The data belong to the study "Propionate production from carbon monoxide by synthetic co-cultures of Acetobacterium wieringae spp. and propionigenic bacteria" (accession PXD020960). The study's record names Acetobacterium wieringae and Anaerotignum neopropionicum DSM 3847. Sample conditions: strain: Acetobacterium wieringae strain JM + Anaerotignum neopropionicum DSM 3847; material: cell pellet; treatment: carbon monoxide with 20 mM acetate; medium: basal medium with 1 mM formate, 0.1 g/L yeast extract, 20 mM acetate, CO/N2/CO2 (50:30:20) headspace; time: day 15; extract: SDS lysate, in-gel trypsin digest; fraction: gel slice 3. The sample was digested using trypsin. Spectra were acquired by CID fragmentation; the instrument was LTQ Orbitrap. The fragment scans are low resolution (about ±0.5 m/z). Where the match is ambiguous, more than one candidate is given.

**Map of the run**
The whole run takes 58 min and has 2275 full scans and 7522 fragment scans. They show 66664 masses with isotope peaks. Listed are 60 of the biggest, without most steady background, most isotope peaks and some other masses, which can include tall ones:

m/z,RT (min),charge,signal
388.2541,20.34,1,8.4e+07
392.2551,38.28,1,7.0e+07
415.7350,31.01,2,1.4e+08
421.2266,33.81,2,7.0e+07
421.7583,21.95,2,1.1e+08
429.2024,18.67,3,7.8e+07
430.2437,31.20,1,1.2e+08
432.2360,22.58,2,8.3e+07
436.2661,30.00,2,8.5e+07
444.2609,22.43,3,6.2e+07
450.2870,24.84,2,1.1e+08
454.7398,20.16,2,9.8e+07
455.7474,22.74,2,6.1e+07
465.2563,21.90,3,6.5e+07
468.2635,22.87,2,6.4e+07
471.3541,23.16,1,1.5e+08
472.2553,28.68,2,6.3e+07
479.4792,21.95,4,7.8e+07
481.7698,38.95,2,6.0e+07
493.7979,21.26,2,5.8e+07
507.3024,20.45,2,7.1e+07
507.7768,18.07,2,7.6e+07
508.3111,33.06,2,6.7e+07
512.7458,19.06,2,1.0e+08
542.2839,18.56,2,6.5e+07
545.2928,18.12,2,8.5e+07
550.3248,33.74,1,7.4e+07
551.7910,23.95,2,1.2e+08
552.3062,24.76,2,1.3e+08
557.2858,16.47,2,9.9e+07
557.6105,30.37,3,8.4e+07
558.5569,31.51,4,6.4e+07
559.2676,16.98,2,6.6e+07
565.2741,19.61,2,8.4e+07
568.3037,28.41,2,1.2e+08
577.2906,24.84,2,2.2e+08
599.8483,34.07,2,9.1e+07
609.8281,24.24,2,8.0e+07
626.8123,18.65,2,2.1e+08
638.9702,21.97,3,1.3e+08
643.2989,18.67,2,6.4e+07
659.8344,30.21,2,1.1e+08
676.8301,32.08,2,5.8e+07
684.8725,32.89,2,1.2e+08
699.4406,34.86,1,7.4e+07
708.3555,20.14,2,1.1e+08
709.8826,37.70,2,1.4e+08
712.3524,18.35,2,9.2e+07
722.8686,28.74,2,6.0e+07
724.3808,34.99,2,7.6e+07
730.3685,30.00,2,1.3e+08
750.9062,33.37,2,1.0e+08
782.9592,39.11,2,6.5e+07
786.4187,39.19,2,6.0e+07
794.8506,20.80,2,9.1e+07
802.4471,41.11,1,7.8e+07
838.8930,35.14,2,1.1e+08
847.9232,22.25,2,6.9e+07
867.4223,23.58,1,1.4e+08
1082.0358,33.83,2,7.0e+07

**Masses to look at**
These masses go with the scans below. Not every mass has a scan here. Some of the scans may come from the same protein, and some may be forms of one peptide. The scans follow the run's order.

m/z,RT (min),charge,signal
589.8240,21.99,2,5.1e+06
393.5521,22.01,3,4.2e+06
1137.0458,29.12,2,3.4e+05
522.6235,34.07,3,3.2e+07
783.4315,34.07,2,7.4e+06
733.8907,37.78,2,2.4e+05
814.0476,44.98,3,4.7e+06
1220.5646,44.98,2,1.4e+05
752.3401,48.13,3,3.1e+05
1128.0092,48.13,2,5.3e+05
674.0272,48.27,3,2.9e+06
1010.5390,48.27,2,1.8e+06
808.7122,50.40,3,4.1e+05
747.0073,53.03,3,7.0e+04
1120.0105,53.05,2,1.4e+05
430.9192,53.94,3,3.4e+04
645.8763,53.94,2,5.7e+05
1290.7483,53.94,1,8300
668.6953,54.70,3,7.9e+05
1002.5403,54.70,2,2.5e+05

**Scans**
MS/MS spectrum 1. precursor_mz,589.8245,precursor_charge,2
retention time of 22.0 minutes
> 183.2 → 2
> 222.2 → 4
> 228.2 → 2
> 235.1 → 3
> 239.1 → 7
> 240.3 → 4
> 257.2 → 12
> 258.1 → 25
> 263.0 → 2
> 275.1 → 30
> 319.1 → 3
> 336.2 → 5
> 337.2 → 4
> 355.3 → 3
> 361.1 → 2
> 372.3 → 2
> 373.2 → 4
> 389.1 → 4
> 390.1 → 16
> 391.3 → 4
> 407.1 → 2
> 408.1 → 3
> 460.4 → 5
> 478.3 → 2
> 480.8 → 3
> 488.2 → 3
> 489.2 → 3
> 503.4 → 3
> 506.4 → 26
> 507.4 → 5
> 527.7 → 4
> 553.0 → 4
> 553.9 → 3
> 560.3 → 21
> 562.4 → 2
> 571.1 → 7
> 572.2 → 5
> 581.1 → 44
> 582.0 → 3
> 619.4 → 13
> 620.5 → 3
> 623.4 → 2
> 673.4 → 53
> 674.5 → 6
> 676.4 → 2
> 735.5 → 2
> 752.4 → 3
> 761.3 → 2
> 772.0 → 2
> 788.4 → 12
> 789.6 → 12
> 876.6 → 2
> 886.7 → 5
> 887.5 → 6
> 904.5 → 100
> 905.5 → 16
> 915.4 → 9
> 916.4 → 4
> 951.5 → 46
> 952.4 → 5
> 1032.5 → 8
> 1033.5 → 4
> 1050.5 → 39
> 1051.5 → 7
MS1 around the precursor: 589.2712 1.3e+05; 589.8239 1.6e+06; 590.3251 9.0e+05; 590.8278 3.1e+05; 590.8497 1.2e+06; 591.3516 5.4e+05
Potential peptides: {"KVYDIGIDQK": 0.99}
Identified fragments:
> 183.2 → 2 ?
> 222.2 → 4 ?
> 228.2 → 2 b2
> 235.1 → 3 ?
> 239.1 → 7 ?
> 240.3 → 4 ?
> 257.2 → 12 y2-H2O
> 258.1 → 25 y2-NH3
> 263.0 → 2 ?
> 275.1 → 30 y2
> 319.1 → 3 ?
> 336.2 → 5 ?
> 337.2 → 4 ?
> 355.3 → 3 ?
> 361.1 → 2 ?
> 372.3 → 2 y3-H2O
> 373.2 → 4 ?
> 389.1 → 4 ?
> 390.1 → 16 y3
> 391.3 → 4 ?
> 407.1 → 2 ?
> 408.1 → 3 ?
> 460.4 → 5 ?
> 478.3 → 2 a4
> 480.8 → 3 ?
> 488.2 → 3 b4-H2O
> 489.2 → 3 ?
> 503.4 → 3 y4
> 506.4 → 26 b4
> 507.4 → 5 b4 isotope
> 527.7 → 4 ?
> 553.0 → 4 ?
> 553.9 → 3 ?
> 560.3 → 21 y5
> 562.4 → 2 ?
> 571.1 → 7 ?
> 572.2 → 5 ?
> 581.1 → 44 p-H2O 2+
> 582.0 → 3 ?
> 619.4 → 13 b5
> 620.5 → 3 b5 isotope
> 623.4 → 2 ?
> 673.4 → 53 y6
> 674.5 → 6 y6 isotope
> 676.4 → 2 b6
> 735.5 → 2 ?
> 752.4 → 3 ?
> 761.3 → 2 ?
> 772.0 → 2 ?
> 788.4 → 12 y7
> 789.6 → 12 b7
> 876.6 → 2 ?
> 886.7 → 5 ?
> 887.5 → 6 b8-NH3
> 904.5 → 100 b8
> 905.5 → 16 b8 isotope
> 915.4 → 9 ?
> 916.4 → 4 ?
> 951.5 → 46 y8
> 952.4 → 5 y8 isotope
> 1032.5 → 8 b9
> 1033.5 → 4 ?
> 1050.5 → 39 y9
> 1051.5 → 7 y9 isotope

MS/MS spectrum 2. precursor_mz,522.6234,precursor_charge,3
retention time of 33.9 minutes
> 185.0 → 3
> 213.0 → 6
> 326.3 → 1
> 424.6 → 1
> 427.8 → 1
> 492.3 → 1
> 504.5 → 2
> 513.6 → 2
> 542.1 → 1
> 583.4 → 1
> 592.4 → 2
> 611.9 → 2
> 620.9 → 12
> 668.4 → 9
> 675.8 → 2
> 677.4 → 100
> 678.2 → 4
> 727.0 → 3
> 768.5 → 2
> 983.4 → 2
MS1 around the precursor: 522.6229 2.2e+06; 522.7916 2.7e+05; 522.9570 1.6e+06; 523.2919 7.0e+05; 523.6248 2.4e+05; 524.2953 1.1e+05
Potential peptides: {"IVLGTVEGDIHDIGK": 0.99}
Identified fragments:
> 185.0 → 3 a2
> 213.0 → 6 b2
> 326.3 → 1 b3
> 424.6 → 1 ?
> 427.8 → 1 ?
> 492.3 → 1 ?
> 504.5 → 2 ?
> 513.6 → 2 ?
> 542.1 → 1 ?
> 583.4 → 1 ?
> 592.4 → 2 ?
> 611.9 → 2 ?
> 620.9 → 12 y12 2+
> 668.4 → 9 y13-H2O 2+
> 675.8 → 2 ?
> 677.4 → 100 y13 2+
> 678.2 → 4 ?
> 727.0 → 3 y14 2+
> 768.5 → 2 ?
> 983.4 → 2 y9

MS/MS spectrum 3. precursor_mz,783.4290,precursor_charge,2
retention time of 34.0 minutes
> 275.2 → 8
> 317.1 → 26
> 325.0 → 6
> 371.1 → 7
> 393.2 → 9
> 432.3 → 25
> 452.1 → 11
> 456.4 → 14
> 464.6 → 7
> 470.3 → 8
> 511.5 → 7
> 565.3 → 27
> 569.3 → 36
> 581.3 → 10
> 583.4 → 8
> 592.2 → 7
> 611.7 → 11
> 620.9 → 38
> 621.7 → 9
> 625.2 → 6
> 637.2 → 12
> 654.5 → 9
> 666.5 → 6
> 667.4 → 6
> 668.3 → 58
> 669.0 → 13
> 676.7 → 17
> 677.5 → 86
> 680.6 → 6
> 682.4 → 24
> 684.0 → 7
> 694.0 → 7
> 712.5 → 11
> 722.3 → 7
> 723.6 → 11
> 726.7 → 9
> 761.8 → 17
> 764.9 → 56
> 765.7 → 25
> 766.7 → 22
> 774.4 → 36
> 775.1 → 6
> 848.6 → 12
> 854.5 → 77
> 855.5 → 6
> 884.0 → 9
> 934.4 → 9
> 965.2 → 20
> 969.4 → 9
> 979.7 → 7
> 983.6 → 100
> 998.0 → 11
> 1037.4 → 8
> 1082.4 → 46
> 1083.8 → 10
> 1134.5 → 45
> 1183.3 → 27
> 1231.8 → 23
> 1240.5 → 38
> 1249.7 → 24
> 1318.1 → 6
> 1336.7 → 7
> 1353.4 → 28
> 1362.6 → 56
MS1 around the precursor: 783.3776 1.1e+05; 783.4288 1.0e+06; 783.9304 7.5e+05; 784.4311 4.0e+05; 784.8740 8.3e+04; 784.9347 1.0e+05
The same neutral mass as scan 2, at another charge and at about the same time. The peaks in common include scan 2's y9, y12 2+ and y13 2+.
Potential peptides: {"IVLGTVEGDIHDIGK": 0.99}
Identified fragments:
> 275.2 → 8 ?
> 317.1 → 26 y3
> 325.0 → 6 ?
> 371.1 → 7 ?
> 393.2 → 9 ?
> 432.3 → 25 y4
> 452.1 → 11 ?
> 456.4 → 14 ?
> 464.6 → 7 ?
> 470.3 → 8 ?
> 511.5 → 7 ?
> 565.3 → 27 b6-H2O
> 569.3 → 36 y5
> 581.3 → 10 ?
> 583.4 → 8 b6
> 592.2 → 7 y11 2+
> 611.7 → 11 ?
> 620.9 → 38 y12 2+
> 621.7 → 9 ?
> 625.2 → 6 b12 2+
> 637.2 → 12 ?
> 654.5 → 9 ?
> 666.5 → 6 ?
> 667.4 → 6 ?
> 668.3 → 58 ?
> 669.0 → 13 ?
> 676.7 → 17 ?
> 677.5 → 86 y13 2+
> 680.6 → 6 ?
> 682.4 → 24 y6
> 684.0 → 7 ?
> 694.0 → 7 ?
> 712.5 → 11 b7
> 722.3 → 7 ?
> 723.6 → 11 ?
> 726.7 → 9 ?
> 761.8 → 17 ?
> 764.9 → 56 ?
> 765.7 → 25 ?
> 766.7 → 22 ?
> 774.4 → 36 p-H2O 2+
> 775.1 → 6 ?
> 848.6 → 12 ?
> 854.5 → 77 y8
> 855.5 → 6 y8 isotope
> 884.0 → 9 ?
> 934.4 → 9 ?
> 965.2 → 20 ?
> 969.4 → 9 ?
> 979.7 → 7 ?
> 983.6 → 100 y9
> 998.0 → 11 ?
> 1037.4 → 8 ?
> 1082.4 → 46 y10
> 1083.8 → 10 ?
> 1134.5 → 45 b11
> 1183.3 → 27 y11
> 1231.8 → 23 ?
> 1240.5 → 38 y12
> 1249.7 → 24 b12
> 1318.1 → 6 ?
> 1336.7 → 7 y13-NH3
> 1353.4 → 28 y13
> 1362.6 → 56 b13

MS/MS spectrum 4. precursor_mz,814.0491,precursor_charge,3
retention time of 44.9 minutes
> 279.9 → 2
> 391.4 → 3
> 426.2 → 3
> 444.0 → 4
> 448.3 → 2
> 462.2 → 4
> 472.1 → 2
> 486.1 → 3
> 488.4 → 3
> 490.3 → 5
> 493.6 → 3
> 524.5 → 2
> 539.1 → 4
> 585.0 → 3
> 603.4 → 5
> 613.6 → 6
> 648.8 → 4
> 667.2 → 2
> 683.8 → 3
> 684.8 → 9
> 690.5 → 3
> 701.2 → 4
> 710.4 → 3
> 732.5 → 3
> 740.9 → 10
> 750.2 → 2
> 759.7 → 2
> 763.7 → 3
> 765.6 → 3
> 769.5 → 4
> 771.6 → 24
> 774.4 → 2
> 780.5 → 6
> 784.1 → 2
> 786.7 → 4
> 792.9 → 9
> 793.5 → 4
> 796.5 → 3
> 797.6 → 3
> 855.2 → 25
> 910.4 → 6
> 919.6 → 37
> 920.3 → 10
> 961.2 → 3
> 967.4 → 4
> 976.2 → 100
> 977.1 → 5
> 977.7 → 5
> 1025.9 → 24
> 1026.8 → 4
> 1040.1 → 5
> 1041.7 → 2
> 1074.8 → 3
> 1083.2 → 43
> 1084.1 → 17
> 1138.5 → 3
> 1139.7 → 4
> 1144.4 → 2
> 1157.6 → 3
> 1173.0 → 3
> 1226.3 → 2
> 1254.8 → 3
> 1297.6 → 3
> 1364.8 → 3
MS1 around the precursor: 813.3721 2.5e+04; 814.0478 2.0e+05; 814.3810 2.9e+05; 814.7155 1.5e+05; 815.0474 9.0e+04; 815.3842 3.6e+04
Potential peptides: {"AGM(ox)DVLEEVLAAGEGEGGYEDKGK": 0.90}
Identified fragments:
> 279.9 → 2 ?
> 391.4 → 3 ?
> 426.2 → 3 ?
> 444.0 → 4 ?
> 448.3 → 2 ?
> 462.2 → 4 ?
> 472.1 → 2 b5-H2O
> 486.1 → 3 ?
> 488.4 → 3 ?
> 490.3 → 5 b5
> 493.6 → 3 ?
> 524.5 → 2 ?
> 539.1 → 4 ?
> 585.0 → 3 ?
> 603.4 → 5 b6
> 613.6 → 6 ?
> 648.8 → 4 y13 2+
> 667.2 → 2 ?
> 683.8 → 3 ?
> 684.8 → 9 y14 2+
> 690.5 → 3 ?
> 701.2 → 4 ?
> 710.4 → 3 ?
> 732.5 → 3 ?
> 740.9 → 10 y15 2+
> 750.2 → 2 ?
> 759.7 → 2 ?
> 763.7 → 3 ?
> 765.6 → 3 ?
> 769.5 → 4 ?
> 771.6 → 24 y22 3+
> 774.4 → 2 ?
> 780.5 → 6 ?
> 784.1 → 2 ?
> 786.7 → 4 ?
> 792.9 → 9 ?
> 793.5 → 4 ?
> 796.5 → 3 y7
> 797.6 → 3 ?
> 855.2 → 25 y17 2+
> 910.4 → 6 ?
> 919.6 → 37 y18 2+
> 920.3 → 10 ?
> 961.2 → 3 ?
> 967.4 → 4 ?
> 976.2 → 100 y19 2+
> 977.1 → 5 ?
> 977.7 → 5 ?
> 1025.9 → 24 y20 2+
> 1026.8 → 4 ?
> 1040.1 → 5 ?
> 1041.7 → 2 ?
> 1074.8 → 3 ?
> 1083.2 → 43 y21 2+
> 1084.1 → 17 ?
> 1138.5 → 3 ?
> 1139.7 → 4 ?
> 1144.4 → 2 ?
> 1157.6 → 3 ?
> 1173.0 → 3 ?
> 1226.3 → 2 ?
> 1254.8 → 3 ?
> 1297.6 → 3 ?
> 1364.8 → 3 ?

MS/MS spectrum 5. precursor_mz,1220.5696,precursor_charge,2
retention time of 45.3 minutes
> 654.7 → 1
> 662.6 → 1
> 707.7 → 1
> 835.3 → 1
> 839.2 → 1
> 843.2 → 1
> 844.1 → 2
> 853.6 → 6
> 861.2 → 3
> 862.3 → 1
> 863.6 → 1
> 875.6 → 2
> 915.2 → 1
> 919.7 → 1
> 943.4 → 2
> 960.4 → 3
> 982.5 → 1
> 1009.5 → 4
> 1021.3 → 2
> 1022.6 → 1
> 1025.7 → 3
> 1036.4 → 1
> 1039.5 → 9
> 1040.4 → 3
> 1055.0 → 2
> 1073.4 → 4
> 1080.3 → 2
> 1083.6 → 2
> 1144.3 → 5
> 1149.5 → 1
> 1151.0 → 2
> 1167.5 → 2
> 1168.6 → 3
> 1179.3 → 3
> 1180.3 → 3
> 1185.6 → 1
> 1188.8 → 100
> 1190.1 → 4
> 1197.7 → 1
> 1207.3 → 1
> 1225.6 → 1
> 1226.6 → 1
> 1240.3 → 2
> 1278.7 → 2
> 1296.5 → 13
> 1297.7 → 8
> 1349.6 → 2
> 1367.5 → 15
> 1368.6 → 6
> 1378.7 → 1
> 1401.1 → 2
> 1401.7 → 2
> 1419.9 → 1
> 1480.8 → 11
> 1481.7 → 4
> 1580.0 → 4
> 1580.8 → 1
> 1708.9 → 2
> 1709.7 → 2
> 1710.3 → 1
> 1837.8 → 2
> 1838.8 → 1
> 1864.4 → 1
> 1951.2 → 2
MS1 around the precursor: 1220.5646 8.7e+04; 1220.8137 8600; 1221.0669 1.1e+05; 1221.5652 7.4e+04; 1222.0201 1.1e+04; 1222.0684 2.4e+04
Potential peptides: {"AGM(ox)DVLEEVLAAGEGEGGYEDKGK": 0.99}
Identified fragments:
> 654.7 → 1 ?
> 662.6 → 1 ?
> 707.7 → 1 ?
> 835.3 → 1 ?
> 839.2 → 1 ?
> 843.2 → 1 ?
> 844.1 → 2 ?
> 853.6 → 6 y8
> 861.2 → 3 b8
> 862.3 → 1 b8 isotope
> 863.6 → 1 ?
> 875.6 → 2 ?
> 915.2 → 1 ?
> 919.7 → 1 ?
> 943.4 → 2 ?
> 960.4 → 3 b9
> 982.5 → 1 ?
> 1009.5 → 4 ?
> 1021.3 → 2 ?
> 1022.6 → 1 ?
> 1025.7 → 3 y20 2+
> 1036.4 → 1 ?
> 1039.5 → 9 y10
> 1040.4 → 3 y10 isotope
> 1055.0 → 2 ?
> 1073.4 → 4 b10
> 1080.3 → 2 ?
> 1083.6 → 2 ?
> 1144.3 → 5 b11
> 1149.5 → 1 ?
> 1151.0 → 2 ?
> 1167.5 → 2 ?
> 1168.6 → 3 y11
> 1179.3 → 3 ?
> 1180.3 → 3 ?
> 1185.6 → 1 ?
> 1188.8 → 100 ?
> 1190.1 → 4 ?
> 1197.7 → 1 ?
> 1207.3 → 1 ?
> 1225.6 → 1 ?
> 1226.6 → 1 ?
> 1240.3 → 2 ?
> 1278.7 → 2 ?
> 1296.5 → 13 y13
> 1297.7 → 8 ?
> 1349.6 → 2 ?
> 1367.5 → 15 y14
> 1368.6 → 6 y14 isotope
> 1378.7 → 1 ?
> 1401.1 → 2 ?
> 1401.7 → 2 ?
> 1419.9 → 1 ?
> 1480.8 → 11 y15
> 1481.7 → 4 y15 isotope
> 1580.0 → 4 ?
> 1580.8 → 1 ?
> 1708.9 → 2 ?
> 1709.7 → 2 ?
> 1710.3 → 1 ?
> 1837.8 → 2 ?
> 1838.8 → 1 ?
> 1864.4 → 1 ?
> 1951.2 → 2 ?

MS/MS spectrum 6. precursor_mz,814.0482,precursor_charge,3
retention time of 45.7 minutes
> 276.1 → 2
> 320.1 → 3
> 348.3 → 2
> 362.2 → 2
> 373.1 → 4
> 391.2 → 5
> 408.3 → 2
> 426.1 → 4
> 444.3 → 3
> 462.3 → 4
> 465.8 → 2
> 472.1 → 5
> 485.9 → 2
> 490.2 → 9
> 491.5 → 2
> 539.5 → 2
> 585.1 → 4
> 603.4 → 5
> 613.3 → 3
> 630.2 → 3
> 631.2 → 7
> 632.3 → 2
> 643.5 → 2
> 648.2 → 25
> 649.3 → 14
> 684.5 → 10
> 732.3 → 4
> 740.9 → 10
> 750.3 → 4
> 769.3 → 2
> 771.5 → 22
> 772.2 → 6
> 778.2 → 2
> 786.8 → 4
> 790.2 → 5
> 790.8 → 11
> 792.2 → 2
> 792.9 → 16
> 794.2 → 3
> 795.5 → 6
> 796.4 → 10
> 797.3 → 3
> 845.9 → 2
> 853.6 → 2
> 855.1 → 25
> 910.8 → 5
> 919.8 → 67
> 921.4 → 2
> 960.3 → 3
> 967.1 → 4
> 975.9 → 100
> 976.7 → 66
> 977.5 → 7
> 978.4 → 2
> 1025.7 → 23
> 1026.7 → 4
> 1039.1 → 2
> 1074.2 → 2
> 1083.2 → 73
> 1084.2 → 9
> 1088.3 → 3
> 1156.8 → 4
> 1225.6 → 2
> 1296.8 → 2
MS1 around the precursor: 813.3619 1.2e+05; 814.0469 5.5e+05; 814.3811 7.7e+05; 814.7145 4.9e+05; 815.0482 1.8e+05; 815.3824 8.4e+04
Same neutral mass as scan 5, at another charge and at about the same time. The peaks in common include scan 5's b9, y8, y13 and y20 2+.
Potential peptides: {"AGM(ox)DVLEEVLAAGEGEGGYEDKGK": 0.99}
Identified fragments:
> 276.1 → 2 b3
> 320.1 → 3 ?
> 348.3 → 2 ?
> 362.2 → 2 ?
> 373.1 → 4 b4-H2O
> 391.2 → 5 b4
> 408.3 → 2 ?
> 426.1 → 4 ?
> 444.3 → 3 ?
> 462.3 → 4 ?
> 465.8 → 2 ?
> 472.1 → 5 ?
> 485.9 → 2 ?
> 490.2 → 9 b5
> 491.5 → 2 ?
> 539.5 → 2 ?
> 585.1 → 4 ?
> 603.4 → 5 b6
> 613.3 → 3 ?
> 630.2 → 3 ?
> 631.2 → 7 ?
> 632.3 → 2 ?
> 643.5 → 2 ?
> 648.2 → 25 ?
> 649.3 → 14 ?
> 684.5 → 10 y14 2+
> 732.3 → 4 b7
> 740.9 → 10 y15 2+
> 750.3 → 4 ?
> 769.3 → 2 ?
> 771.5 → 22 y22 3+
> 772.2 → 6 ?
> 778.2 → 2 ?
> 786.8 → 4 ?
> 790.2 → 5 ?
> 790.8 → 11 y16 2+ or y23 3+
> 792.2 → 2 ?
> 792.9 → 16 ?
> 794.2 → 3 ?
> 795.5 → 6 ?
> 796.4 → 10 y7
> 797.3 → 3 y7 isotope
> 845.9 → 2 ?
> 853.6 → 2 y8
> 855.1 → 25 y17 2+
> 910.8 → 5 ?
> 919.8 → 67 y18 2+
> 921.4 → 2 ?
> 960.3 → 3 b9
> 967.1 → 4 ?
> 975.9 → 100 y19 2+
> 976.7 → 66 ?
> 977.5 → 7 ?
> 978.4 → 2 ?
> 1025.7 → 23 y20 2+
> 1026.7 → 4 ?
> 1039.1 → 2 ?
> 1074.2 → 2 ?
> 1083.2 → 73 y21 2+
> 1084.2 → 9 ?
> 1088.3 → 3 ?
> 1156.8 → 4 y22 2+
> 1225.6 → 2 y12
> 1296.8 → 2 y13

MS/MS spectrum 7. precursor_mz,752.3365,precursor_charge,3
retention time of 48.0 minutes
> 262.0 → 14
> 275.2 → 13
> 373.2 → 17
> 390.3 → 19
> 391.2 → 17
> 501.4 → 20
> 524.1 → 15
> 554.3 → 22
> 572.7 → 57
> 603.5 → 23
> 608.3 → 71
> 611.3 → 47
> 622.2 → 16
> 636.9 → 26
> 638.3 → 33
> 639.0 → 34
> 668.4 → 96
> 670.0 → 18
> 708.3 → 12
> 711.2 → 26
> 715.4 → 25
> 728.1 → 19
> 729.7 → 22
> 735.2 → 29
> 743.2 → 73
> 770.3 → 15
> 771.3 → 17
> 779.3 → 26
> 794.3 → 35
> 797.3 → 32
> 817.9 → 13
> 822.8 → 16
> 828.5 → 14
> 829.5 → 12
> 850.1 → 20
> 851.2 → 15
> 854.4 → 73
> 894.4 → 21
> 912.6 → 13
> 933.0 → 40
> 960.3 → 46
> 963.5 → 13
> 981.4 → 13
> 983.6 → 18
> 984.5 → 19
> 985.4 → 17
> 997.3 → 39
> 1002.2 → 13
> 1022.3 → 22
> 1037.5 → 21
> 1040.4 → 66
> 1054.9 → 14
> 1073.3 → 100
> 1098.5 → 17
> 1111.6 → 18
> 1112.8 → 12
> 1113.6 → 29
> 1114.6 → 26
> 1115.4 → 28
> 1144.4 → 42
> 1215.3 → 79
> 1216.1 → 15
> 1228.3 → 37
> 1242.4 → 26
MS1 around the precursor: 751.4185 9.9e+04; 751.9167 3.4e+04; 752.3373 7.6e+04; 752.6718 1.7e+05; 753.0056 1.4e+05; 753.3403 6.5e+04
Compared with scan 6, this peptide measures about 185.14 Da lighter. The peaks in common include that scan's b9. Shifted by that mass: scan 6's y7 to 611.3 (y5 here), y8 to 668.4 (y6 here), y12 to 1040.4 (y10 here), y13 to 1111.6 (y11 here).
Potential peptides: {"AGM(ox)DVLEEVLAAGEGEGGYEDK": 0.99}
Identified fragments:
> 262.0 → 14 y2
> 275.2 → 13 ?
> 373.2 → 17 y3-H2O or b4-H2O
> 390.3 → 19 ?
> 391.2 → 17 ?
> 501.4 → 20 ?
> 524.1 → 15 ?
> 554.3 → 22 y4
> 572.7 → 57 b11 2+
> 603.5 → 23 ?
> 608.3 → 71 b12 2+
> 611.3 → 47 y5
> 622.2 → 16 ?
> 636.9 → 26 b13 2+
> 638.3 → 33 ?
> 639.0 → 34 ?
> 668.4 → 96 y6
> 670.0 → 18 ?
> 708.3 → 12 ?
> 711.2 → 26 ?
> 715.4 → 25 ?
> 728.1 → 19 ?
> 729.7 → 22 b15 2+
> 735.2 → 29 ?
> 743.2 → 73 ?
> 770.3 → 15 ?
> 771.3 → 17 ?
> 779.3 → 26 y7-H2O
> 794.3 → 35 b16 2+
> 797.3 → 32 y7
> 817.9 → 13 ?
> 822.8 → 16 b17 2+
> 828.5 → 14 ?
> 829.5 → 12 ?
> 850.1 → 20 ?
> 851.2 → 15 ?
> 854.4 → 73 y8
> 894.4 → 21 ?
> 912.6 → 13 ?
> 933.0 → 40 y18 2+ or b19 2+
> 960.3 → 46 b9
> 963.5 → 13 ?
> 981.4 → 13 ?
> 983.6 → 18 y9
> 984.5 → 19 ?
> 985.4 → 17 ?
> 997.3 → 39 b20 2+
> 1002.2 → 13 ?
> 1022.3 → 22 y10-H2O
> 1037.5 → 21 ?
> 1040.4 → 66 y10
> 1054.9 → 14 b21 2+ or y20-H2O 2+
> 1073.3 → 100 b10
> 1098.5 → 17 ?
> 1111.6 → 18 y11
> 1112.8 → 12 ?
> 1113.6 → 29 ?
> 1114.6 → 26 ?
> 1115.4 → 28 ?
> 1144.4 → 42 b11
> 1215.3 → 79 b12
> 1216.1 → 15 ?
> 1228.3 → 37 ?
> 1242.4 → 26 ?

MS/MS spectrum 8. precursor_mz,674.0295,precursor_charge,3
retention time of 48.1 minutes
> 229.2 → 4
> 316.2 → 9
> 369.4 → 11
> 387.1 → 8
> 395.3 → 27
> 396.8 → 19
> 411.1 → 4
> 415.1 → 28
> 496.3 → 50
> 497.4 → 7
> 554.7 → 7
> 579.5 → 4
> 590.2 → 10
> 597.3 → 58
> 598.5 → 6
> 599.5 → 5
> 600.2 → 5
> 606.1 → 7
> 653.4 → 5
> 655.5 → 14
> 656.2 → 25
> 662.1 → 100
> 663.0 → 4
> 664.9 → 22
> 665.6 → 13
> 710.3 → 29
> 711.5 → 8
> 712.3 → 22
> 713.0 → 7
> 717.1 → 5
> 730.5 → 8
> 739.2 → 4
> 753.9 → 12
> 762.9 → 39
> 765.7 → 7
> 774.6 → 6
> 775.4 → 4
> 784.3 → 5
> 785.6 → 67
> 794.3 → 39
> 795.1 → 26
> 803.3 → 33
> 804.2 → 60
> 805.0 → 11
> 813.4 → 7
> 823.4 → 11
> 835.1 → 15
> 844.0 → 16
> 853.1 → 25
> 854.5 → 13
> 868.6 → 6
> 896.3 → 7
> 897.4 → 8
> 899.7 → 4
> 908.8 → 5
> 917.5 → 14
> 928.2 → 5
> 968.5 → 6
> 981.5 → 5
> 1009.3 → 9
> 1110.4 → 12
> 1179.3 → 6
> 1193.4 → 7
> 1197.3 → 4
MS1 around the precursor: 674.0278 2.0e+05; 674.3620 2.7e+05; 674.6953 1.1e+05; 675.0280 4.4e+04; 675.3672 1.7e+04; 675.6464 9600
Potential peptides: {"ADEVGAQIIAASALLTTTM(ox)K": 0.99}
Identified fragments:
> 229.2 → 4 ?
> 316.2 → 9 b3
> 369.4 → 11 ?
> 387.1 → 8 ?
> 395.3 → 27 y3
> 396.8 → 19 ?
> 411.1 → 4 ?
> 415.1 → 28 b4
> 496.3 → 50 y4
> 497.4 → 7 y4 isotope
> 554.7 → 7 ?
> 579.5 → 4 ?
> 590.2 → 10 b13-H2O 2+
> 597.3 → 58 y5
> 598.5 → 6 ?
> 599.5 → 5 ?
> 600.2 → 5 ?
> 606.1 → 7 ?
> 653.4 → 5 b7-H2O
> 655.5 → 14 ?
> 656.2 → 25 b14 2+
> 662.1 → 100 ?
> 663.0 → 4 ?
> 664.9 → 22 ?
> 665.6 → 13 ?
> 710.3 → 29 y6
> 711.5 → 8 ?
> 712.3 → 22 b15 2+
> 713.0 → 7 ?
> 717.1 → 5 ?
> 730.5 → 8 ?
> 739.2 → 4 ?
> 753.9 → 12 b16-H2O 2+
> 762.9 → 39 b16 2+
> 765.7 → 7 ?
> 774.6 → 6 ?
> 775.4 → 4 ?
> 784.3 → 5 b8
> 785.6 → 67 ?
> 794.3 → 39 ?
> 795.1 → 26 ?
> 803.3 → 33 y16 2+
> 804.2 → 60 b17-H2O 2+
> 805.0 → 11 ?
> 813.4 → 7 b17 2+
> 823.4 → 11 y7
> 835.1 → 15 ?
> 844.0 → 16 y17-H2O 2+
> 853.1 → 25 y17 2+
> 854.5 → 13 ?
> 868.6 → 6 ?
> 896.3 → 7 ?
> 897.4 → 8 b9
> 899.7 → 4 ?
> 908.8 → 5 ?
> 917.5 → 14 y18 2+
> 928.2 → 5 ?
> 968.5 → 6 b10
> 981.5 → 5 y9
> 1009.3 → 9 ?
> 1110.4 → 12 ?
> 1179.3 → 6 ?
> 1193.4 → 7 ?
> 1197.3 → 4 ?

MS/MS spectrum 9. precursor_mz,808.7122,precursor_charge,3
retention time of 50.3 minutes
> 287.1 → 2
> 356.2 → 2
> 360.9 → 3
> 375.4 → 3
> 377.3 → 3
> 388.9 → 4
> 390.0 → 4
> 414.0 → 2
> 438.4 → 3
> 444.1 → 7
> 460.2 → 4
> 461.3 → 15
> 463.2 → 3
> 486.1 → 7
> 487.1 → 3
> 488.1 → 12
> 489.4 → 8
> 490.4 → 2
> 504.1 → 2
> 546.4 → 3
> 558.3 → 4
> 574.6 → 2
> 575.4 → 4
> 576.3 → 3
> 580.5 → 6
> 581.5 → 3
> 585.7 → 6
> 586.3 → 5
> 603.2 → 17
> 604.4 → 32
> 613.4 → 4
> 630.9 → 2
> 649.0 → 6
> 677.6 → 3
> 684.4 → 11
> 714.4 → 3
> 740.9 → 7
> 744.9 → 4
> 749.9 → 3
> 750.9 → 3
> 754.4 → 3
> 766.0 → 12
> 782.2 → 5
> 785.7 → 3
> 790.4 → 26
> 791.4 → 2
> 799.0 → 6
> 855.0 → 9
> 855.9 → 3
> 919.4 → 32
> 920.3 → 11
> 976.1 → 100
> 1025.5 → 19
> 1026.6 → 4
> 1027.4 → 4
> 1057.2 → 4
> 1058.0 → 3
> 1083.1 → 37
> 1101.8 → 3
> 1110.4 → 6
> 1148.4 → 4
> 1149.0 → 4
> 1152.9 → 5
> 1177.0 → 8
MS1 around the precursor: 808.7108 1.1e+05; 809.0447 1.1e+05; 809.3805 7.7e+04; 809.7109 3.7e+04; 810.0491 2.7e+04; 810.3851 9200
Relative to scan 6, the neutral mass is about 16.01 Da lighter. Shared peaks include that scan's y15 2+, y17 2+, y18 2+, y19 2+, y20 2+ and y21 2+. Moved by the same mass, divided by the ion's charge: that scan's y22 3+ to 766.0.
Potential peptides: {"AGMDVLEEVLAAGEGEGGYEDKGK": 0.99}
Identified fragments:
> 287.1 → 2 ?
> 356.2 → 2 ?
> 360.9 → 3 ?
> 375.4 → 3 ?
> 377.3 → 3 ?
> 388.9 → 4 ?
> 390.0 → 4 ?
> 414.0 → 2 ?
> 438.4 → 3 ?
> 444.1 → 7 ?
> 460.2 → 4 ?
> 461.3 → 15 ?
> 463.2 → 3 ?
> 486.1 → 7 ?
> 487.1 → 3 ?
> 488.1 → 12 ?
> 489.4 → 8 ?
> 490.4 → 2 ?
> 504.1 → 2 ?
> 546.4 → 3 ?
> 558.3 → 4 y5-H2O
> 574.6 → 2 ?
> 575.4 → 4 ?
> 576.3 → 3 ?
> 580.5 → 6 ?
> 581.5 → 3 ?
> 585.7 → 6 ?
> 586.3 → 5 ?
> 603.2 → 17 ?
> 604.4 → 32 y12-H2O 2+
> 613.4 → 4 ?
> 630.9 → 2 ?
> 649.0 → 6 y13 2+
> 677.6 → 3 ?
> 684.4 → 11 ?
> 714.4 → 3 ?
> 740.9 → 7 y15 2+
> 744.9 → 4 ?
> 749.9 → 3 ?
> 750.9 → 3 ?
> 754.4 → 3 ?
> 766.0 → 12 y22 3+
> 782.2 → 5 ?
> 785.7 → 3 ?
> 790.4 → 26 y16 2+
> 791.4 → 2 ?
> 799.0 → 6 ?
> 855.0 → 9 y17 2+
> 855.9 → 3 ?
> 919.4 → 32 y18 2+
> 920.3 → 11 ?
> 976.1 → 100 y19 2+
> 1025.5 → 19 y20 2+
> 1026.6 → 4 ?
> 1027.4 → 4 ?
> 1057.2 → 4 ?
> 1058.0 → 3 ?
> 1083.1 → 37 y21 2+
> 1101.8 → 3 ?
> 1110.4 → 6 ?
> 1148.4 → 4 ?
> 1149.0 → 4 ?
> 1152.9 → 5 ?
> 1177.0 → 8 y23 2+

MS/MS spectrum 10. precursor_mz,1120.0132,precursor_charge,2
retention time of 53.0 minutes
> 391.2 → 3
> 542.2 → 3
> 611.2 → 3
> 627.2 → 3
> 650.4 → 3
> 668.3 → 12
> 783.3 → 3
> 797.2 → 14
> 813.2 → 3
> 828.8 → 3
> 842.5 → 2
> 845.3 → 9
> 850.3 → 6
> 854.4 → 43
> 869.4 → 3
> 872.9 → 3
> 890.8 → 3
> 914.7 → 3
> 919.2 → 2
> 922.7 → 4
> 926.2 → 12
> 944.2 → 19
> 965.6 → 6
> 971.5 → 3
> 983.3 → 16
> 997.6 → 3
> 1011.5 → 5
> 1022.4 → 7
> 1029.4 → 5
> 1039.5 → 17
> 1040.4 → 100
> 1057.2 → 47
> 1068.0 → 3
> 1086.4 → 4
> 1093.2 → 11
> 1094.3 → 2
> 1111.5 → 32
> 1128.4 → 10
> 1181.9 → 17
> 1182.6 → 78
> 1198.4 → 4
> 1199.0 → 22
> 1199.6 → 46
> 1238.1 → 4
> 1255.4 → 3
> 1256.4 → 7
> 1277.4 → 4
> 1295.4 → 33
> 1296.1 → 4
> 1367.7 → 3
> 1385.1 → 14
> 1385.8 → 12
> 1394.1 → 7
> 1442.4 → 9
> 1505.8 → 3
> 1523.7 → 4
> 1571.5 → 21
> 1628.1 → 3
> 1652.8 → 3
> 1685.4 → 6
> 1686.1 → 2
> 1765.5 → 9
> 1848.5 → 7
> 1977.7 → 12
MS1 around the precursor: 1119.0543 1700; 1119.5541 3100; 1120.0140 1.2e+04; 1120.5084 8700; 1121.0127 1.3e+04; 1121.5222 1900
Relative to scan 7, the neutral mass is about 15.98 Da lighter. The peaks in common include that scan's y5, y6, y7, y8, y9 and y10. Moved by the same mass: scan 7's b9 to 944.2, b10 to 1057.2, b11 to 1128.4, b12 to 1199.6.
Potential peptides: {"AGMDVLEEVLAAGEGEGGYEDK": 0.99}
Identified fragments:
> 391.2 → 3 y3
> 542.2 → 3 ?
> 611.2 → 3 y5
> 627.2 → 3 ?
> 650.4 → 3 ?
> 668.3 → 12 y6
> 783.3 → 3 ?
> 797.2 → 14 y7
> 813.2 → 3 ?
> 828.8 → 3 ?
> 842.5 → 2 ?
> 845.3 → 9 b8
> 850.3 → 6 ?
> 854.4 → 43 y8
> 869.4 → 3 ?
> 872.9 → 3 ?
> 890.8 → 3 ?
> 914.7 → 3 ?
> 919.2 → 2 ?
> 922.7 → 4 ?
> 926.2 → 12 b9-H2O
> 944.2 → 19 b9
> 965.6 → 6 ?
> 971.5 → 3 ?
> 983.3 → 16 y9
> 997.6 → 3 ?
> 1011.5 → 5 ?
> 1022.4 → 7 y10-H2O
> 1029.4 → 5 a10
> 1039.5 → 17 b10-H2O
> 1040.4 → 100 y10
> 1057.2 → 47 b10
> 1068.0 → 3 ?
> 1086.4 → 4 ?
> 1093.2 → 11 y11-H2O
> 1094.3 → 2 ?
> 1111.5 → 32 ?
> 1128.4 → 10 b11
> 1181.9 → 17 ?
> 1182.6 → 78 y12
> 1198.4 → 4 ?
> 1199.0 → 22 ?
> 1199.6 → 46 b12
> 1238.1 → 4 ?
> 1255.4 → 3 ?
> 1256.4 → 7 b13
> 1277.4 → 4 y13-H2O
> 1295.4 → 33 y13
> 1296.1 → 4 ?
> 1367.7 → 3 b14-H2O
> 1385.1 → 14 ?
> 1385.8 → 12 b14
> 1394.1 → 7 ?
> 1442.4 → 9 b15
> 1505.8 → 3 ?
> 1523.7 → 4 y15
> 1571.5 → 21 b16
> 1628.1 → 3 ?
> 1652.8 → 3 ?
> 1685.4 → 6 ?
> 1686.1 → 2 ?
> 1765.5 → 9 y17
> 1848.5 → 7 b19
> 1977.7 → 12 b20

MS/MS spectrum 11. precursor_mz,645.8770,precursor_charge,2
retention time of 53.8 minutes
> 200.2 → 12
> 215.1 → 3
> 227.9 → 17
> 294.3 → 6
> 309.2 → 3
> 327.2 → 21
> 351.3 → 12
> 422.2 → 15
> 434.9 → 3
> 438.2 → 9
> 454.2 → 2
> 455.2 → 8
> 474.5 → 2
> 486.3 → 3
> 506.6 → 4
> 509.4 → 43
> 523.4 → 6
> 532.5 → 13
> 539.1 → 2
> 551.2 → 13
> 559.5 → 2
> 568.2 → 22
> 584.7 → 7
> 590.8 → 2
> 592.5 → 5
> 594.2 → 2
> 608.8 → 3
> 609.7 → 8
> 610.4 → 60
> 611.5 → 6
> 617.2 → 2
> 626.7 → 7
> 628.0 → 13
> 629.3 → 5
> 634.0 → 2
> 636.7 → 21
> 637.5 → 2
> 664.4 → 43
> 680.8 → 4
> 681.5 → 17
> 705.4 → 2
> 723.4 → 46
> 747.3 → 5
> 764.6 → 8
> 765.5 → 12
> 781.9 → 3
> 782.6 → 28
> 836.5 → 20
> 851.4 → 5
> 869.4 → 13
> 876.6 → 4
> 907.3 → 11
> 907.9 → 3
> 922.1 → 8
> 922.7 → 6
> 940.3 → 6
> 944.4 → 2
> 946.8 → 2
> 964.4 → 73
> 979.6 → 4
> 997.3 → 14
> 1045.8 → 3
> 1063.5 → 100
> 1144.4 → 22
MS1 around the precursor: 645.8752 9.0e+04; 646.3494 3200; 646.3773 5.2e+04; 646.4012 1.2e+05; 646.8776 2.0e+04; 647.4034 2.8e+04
Potential peptides: {"NIVGALLTSAGFK": 0.99}
Identified fragments:
> 200.2 → 12 a2
> 215.1 → 3 ?
> 227.9 → 17 b2
> 294.3 → 6 y2
> 309.2 → 3 b3-H2O
> 327.2 → 21 b3
> 351.3 → 12 y3
> 422.2 → 15 y4
> 434.9 → 3 ?
> 438.2 → 9 b5-NH3
> 454.2 → 2 y9 2+
> 455.2 → 8 b5
> 474.5 → 2 ?
> 486.3 → 3 ?
> 506.6 → 4 ?
> 509.4 → 43 y5
> 523.4 → 6 ?
> 532.5 → 13 y11 2+
> 539.1 → 2 ?
> 551.2 → 13 b6-NH3
> 559.5 → 2 ?
> 568.2 → 22 b6
> 584.7 → 7 ?
> 590.8 → 2 ?
> 592.5 → 5 ?
> 594.2 → 2 ?
> 608.8 → 3 ?
> 609.7 → 8 ?
> 610.4 → 60 y6
> 611.5 → 6 y6 isotope
> 617.2 → 2 ?
> 626.7 → 7 ?
> 628.0 → 13 ?
> 629.3 → 5 ?
> 634.0 → 2 ?
> 636.7 → 21 p-H2O 2+
> 637.5 → 2 ?
> 664.4 → 43 b7-NH3
> 680.8 → 4 ?
> 681.5 → 17 b7
> 705.4 → 2 y7-H2O
> 723.4 → 46 y7
> 747.3 → 5 ?
> 764.6 → 8 b8-H2O
> 765.5 → 12 b8-NH3
> 781.9 → 3 ?
> 782.6 → 28 b8
> 836.5 → 20 y8
> 851.4 → 5 b9-H2O
> 869.4 → 13 b9
> 876.6 → 4 ?
> 907.3 → 11 y9
> 907.9 → 3 ?
> 922.1 → 8 ?
> 922.7 → 6 ?
> 940.3 → 6 ?
> 944.4 → 2 ?
> 946.8 → 2 ?
> 964.4 → 73 y10
> 979.6 → 4 b11-H2O
> 997.3 → 14 ?
> 1045.8 → 3 ?
> 1063.5 → 100 y11
> 1144.4 → 22 b12

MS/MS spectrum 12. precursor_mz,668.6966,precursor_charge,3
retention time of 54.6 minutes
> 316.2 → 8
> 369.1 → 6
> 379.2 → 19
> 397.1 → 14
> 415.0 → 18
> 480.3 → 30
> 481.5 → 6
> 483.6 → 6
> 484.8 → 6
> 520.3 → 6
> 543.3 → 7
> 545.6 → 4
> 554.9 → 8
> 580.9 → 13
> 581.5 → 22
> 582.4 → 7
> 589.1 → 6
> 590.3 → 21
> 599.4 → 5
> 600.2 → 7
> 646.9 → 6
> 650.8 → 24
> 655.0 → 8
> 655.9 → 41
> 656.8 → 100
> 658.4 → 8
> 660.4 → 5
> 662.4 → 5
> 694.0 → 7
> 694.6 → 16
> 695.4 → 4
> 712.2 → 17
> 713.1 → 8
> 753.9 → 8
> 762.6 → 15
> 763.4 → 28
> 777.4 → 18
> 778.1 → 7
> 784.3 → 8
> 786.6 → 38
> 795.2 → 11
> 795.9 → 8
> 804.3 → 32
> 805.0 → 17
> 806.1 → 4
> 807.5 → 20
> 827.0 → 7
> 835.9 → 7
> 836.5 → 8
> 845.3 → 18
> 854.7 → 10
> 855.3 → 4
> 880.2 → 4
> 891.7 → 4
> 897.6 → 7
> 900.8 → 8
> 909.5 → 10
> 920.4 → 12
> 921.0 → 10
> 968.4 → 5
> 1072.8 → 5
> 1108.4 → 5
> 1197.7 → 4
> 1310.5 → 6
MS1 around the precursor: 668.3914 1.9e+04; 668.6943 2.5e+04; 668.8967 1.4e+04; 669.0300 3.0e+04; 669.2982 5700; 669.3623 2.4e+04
Relative to scan 8, this peptide measures about 16.00 Da lighter. Shared peaks include scan 8's b3, b4, b8, b9, b10 and b14 2+. Moved by the same mass: that scan's y3 to 379.2, y4 to 480.3, y5 to 581.5, y6 to 694.6, y7 to 807.5.
Potential peptides: {"ADEVGAQIIAASALLTTTMK": 0.99}
Identified fragments:
> 316.2 → 8 b3
> 369.1 → 6 ?
> 379.2 → 19 y3
> 397.1 → 14 b4-H2O
> 415.0 → 18 b4
> 480.3 → 30 y4
> 481.5 → 6 y4 isotope
> 483.6 → 6 ?
> 484.8 → 6 b10 2+
> 520.3 → 6 ?
> 543.3 → 7 b6
> 545.6 → 4 ?
> 554.9 → 8 ?
> 580.9 → 13 ?
> 581.5 → 22 y5
> 582.4 → 7 y5 isotope
> 589.1 → 6 ?
> 590.3 → 21 b13-H2O 2+
> 599.4 → 5 b13 2+
> 600.2 → 7 ?
> 646.9 → 6 b14-H2O 2+
> 650.8 → 24 ?
> 655.0 → 8 ?
> 655.9 → 41 b14 2+
> 656.8 → 100 ?
> 658.4 → 8 ?
> 660.4 → 5 ?
> 662.4 → 5 ?
> 694.0 → 7 ?
> 694.6 → 16 y6
> 695.4 → 4 ?
> 712.2 → 17 ?
> 713.1 → 8 ?
> 753.9 → 8 ?
> 762.6 → 15 ?
> 763.4 → 28 b16 2+
> 777.4 → 18 ?
> 778.1 → 7 ?
> 784.3 → 8 b8
> 786.6 → 38 y16-H2O 2+
> 795.2 → 11 ?
> 795.9 → 8 ?
> 804.3 → 32 b17-H2O 2+
> 805.0 → 17 ?
> 806.1 → 4 ?
> 807.5 → 20 y7
> 827.0 → 7 ?
> 835.9 → 7 ?
> 836.5 → 8 ?
> 845.3 → 18 y17 2+
> 854.7 → 10 ?
> 855.3 → 4 ?
> 880.2 → 4 ?
> 891.7 → 4 ?
> 897.6 → 7 b9
> 900.8 → 8 ?
> 909.5 → 10 y18 2+
> 920.4 → 12 ?
> 921.0 → 10 ?
> 968.4 → 5 b10
> 1072.8 → 5 ?
> 1108.4 → 5 ?
> 1197.7 → 4 b13
> 1310.5 → 6 ?

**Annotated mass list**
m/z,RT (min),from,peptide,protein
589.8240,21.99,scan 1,KVYDIGIDQK,Dimethylamine corrinoid protein 3 (A0A5D0WJM9)
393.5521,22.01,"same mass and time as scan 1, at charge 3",KVYDIGIDQK,Dimethylamine corrinoid protein 3 (A0A5D0WJM9)
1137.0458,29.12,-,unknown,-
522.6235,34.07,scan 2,IVLGTVEGDIHDIGK,Dimethylamine corrinoid protein 3 (A0A5D0WJM9)
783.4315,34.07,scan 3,IVLGTVEGDIHDIGK,Dimethylamine corrinoid protein 3 (A0A5D0WJM9)
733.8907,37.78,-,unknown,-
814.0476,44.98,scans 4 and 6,AGM(ox)DVLEEVLAAGEGEGGYEDKGK,Dimethylamine corrinoid protein 3 (A0A5D0WJM9)
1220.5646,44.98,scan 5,AGM(ox)DVLEEVLAAGEGEGGYEDKGK,Dimethylamine corrinoid protein 3 (A0A5D0WJM9)
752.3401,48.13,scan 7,AGM(ox)DVLEEVLAAGEGEGGYEDK,Dimethylamine corrinoid protein 3 (A0A5D0WJM9)
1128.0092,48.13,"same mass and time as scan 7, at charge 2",AGM(ox)DVLEEVLAAGEGEGGYEDK,Dimethylamine corrinoid protein 3 (A0A5D0WJM9)
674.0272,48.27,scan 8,ADEVGAQIIAASALLTTTM(ox)K,Dimethylamine corrinoid protein 3 (A0A5D0WJM9)
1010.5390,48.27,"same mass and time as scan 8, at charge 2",ADEVGAQIIAASALLTTTM(ox)K,Dimethylamine corrinoid protein 3 (A0A5D0WJM9)
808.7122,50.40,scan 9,AGMDVLEEVLAAGEGEGGYEDKGK,Dimethylamine corrinoid protein 3 (A0A5D0WJM9)
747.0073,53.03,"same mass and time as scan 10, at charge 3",AGMDVLEEVLAAGEGEGGYEDK,Dimethylamine corrinoid protein 3 (A0A5D0WJM9)
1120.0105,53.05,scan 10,AGMDVLEEVLAAGEGEGGYEDK,Dimethylamine corrinoid protein 3 (A0A5D0WJM9)
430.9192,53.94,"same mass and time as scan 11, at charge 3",NIVGALLTSAGFK,Dimethylamine corrinoid protein 3 (A0A5D0WJM9)
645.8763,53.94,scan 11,NIVGALLTSAGFK,Dimethylamine corrinoid protein 3 (A0A5D0WJM9)
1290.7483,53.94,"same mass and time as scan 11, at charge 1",NIVGALLTSAGFK,Dimethylamine corrinoid protein 3 (A0A5D0WJM9)
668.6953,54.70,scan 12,ADEVGAQIIAASALLTTTMK,Dimethylamine corrinoid protein 3 (A0A5D0WJM9)
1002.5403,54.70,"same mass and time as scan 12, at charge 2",ADEVGAQIIAASALLTTTMK,Dimethylamine corrinoid protein 3 (A0A5D0WJM9)

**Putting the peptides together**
- Scans 1, 2, 3, 4, 5, 6, 7, 8, 9, 10, 11 and 12: 6 peptides of Dimethylamine corrinoid protein 3 (FXB42_14340, A0A5D0WJM9, Acetobacterium wieringae). These scans cover residues 72-132 and 140-159 of its 215 residues.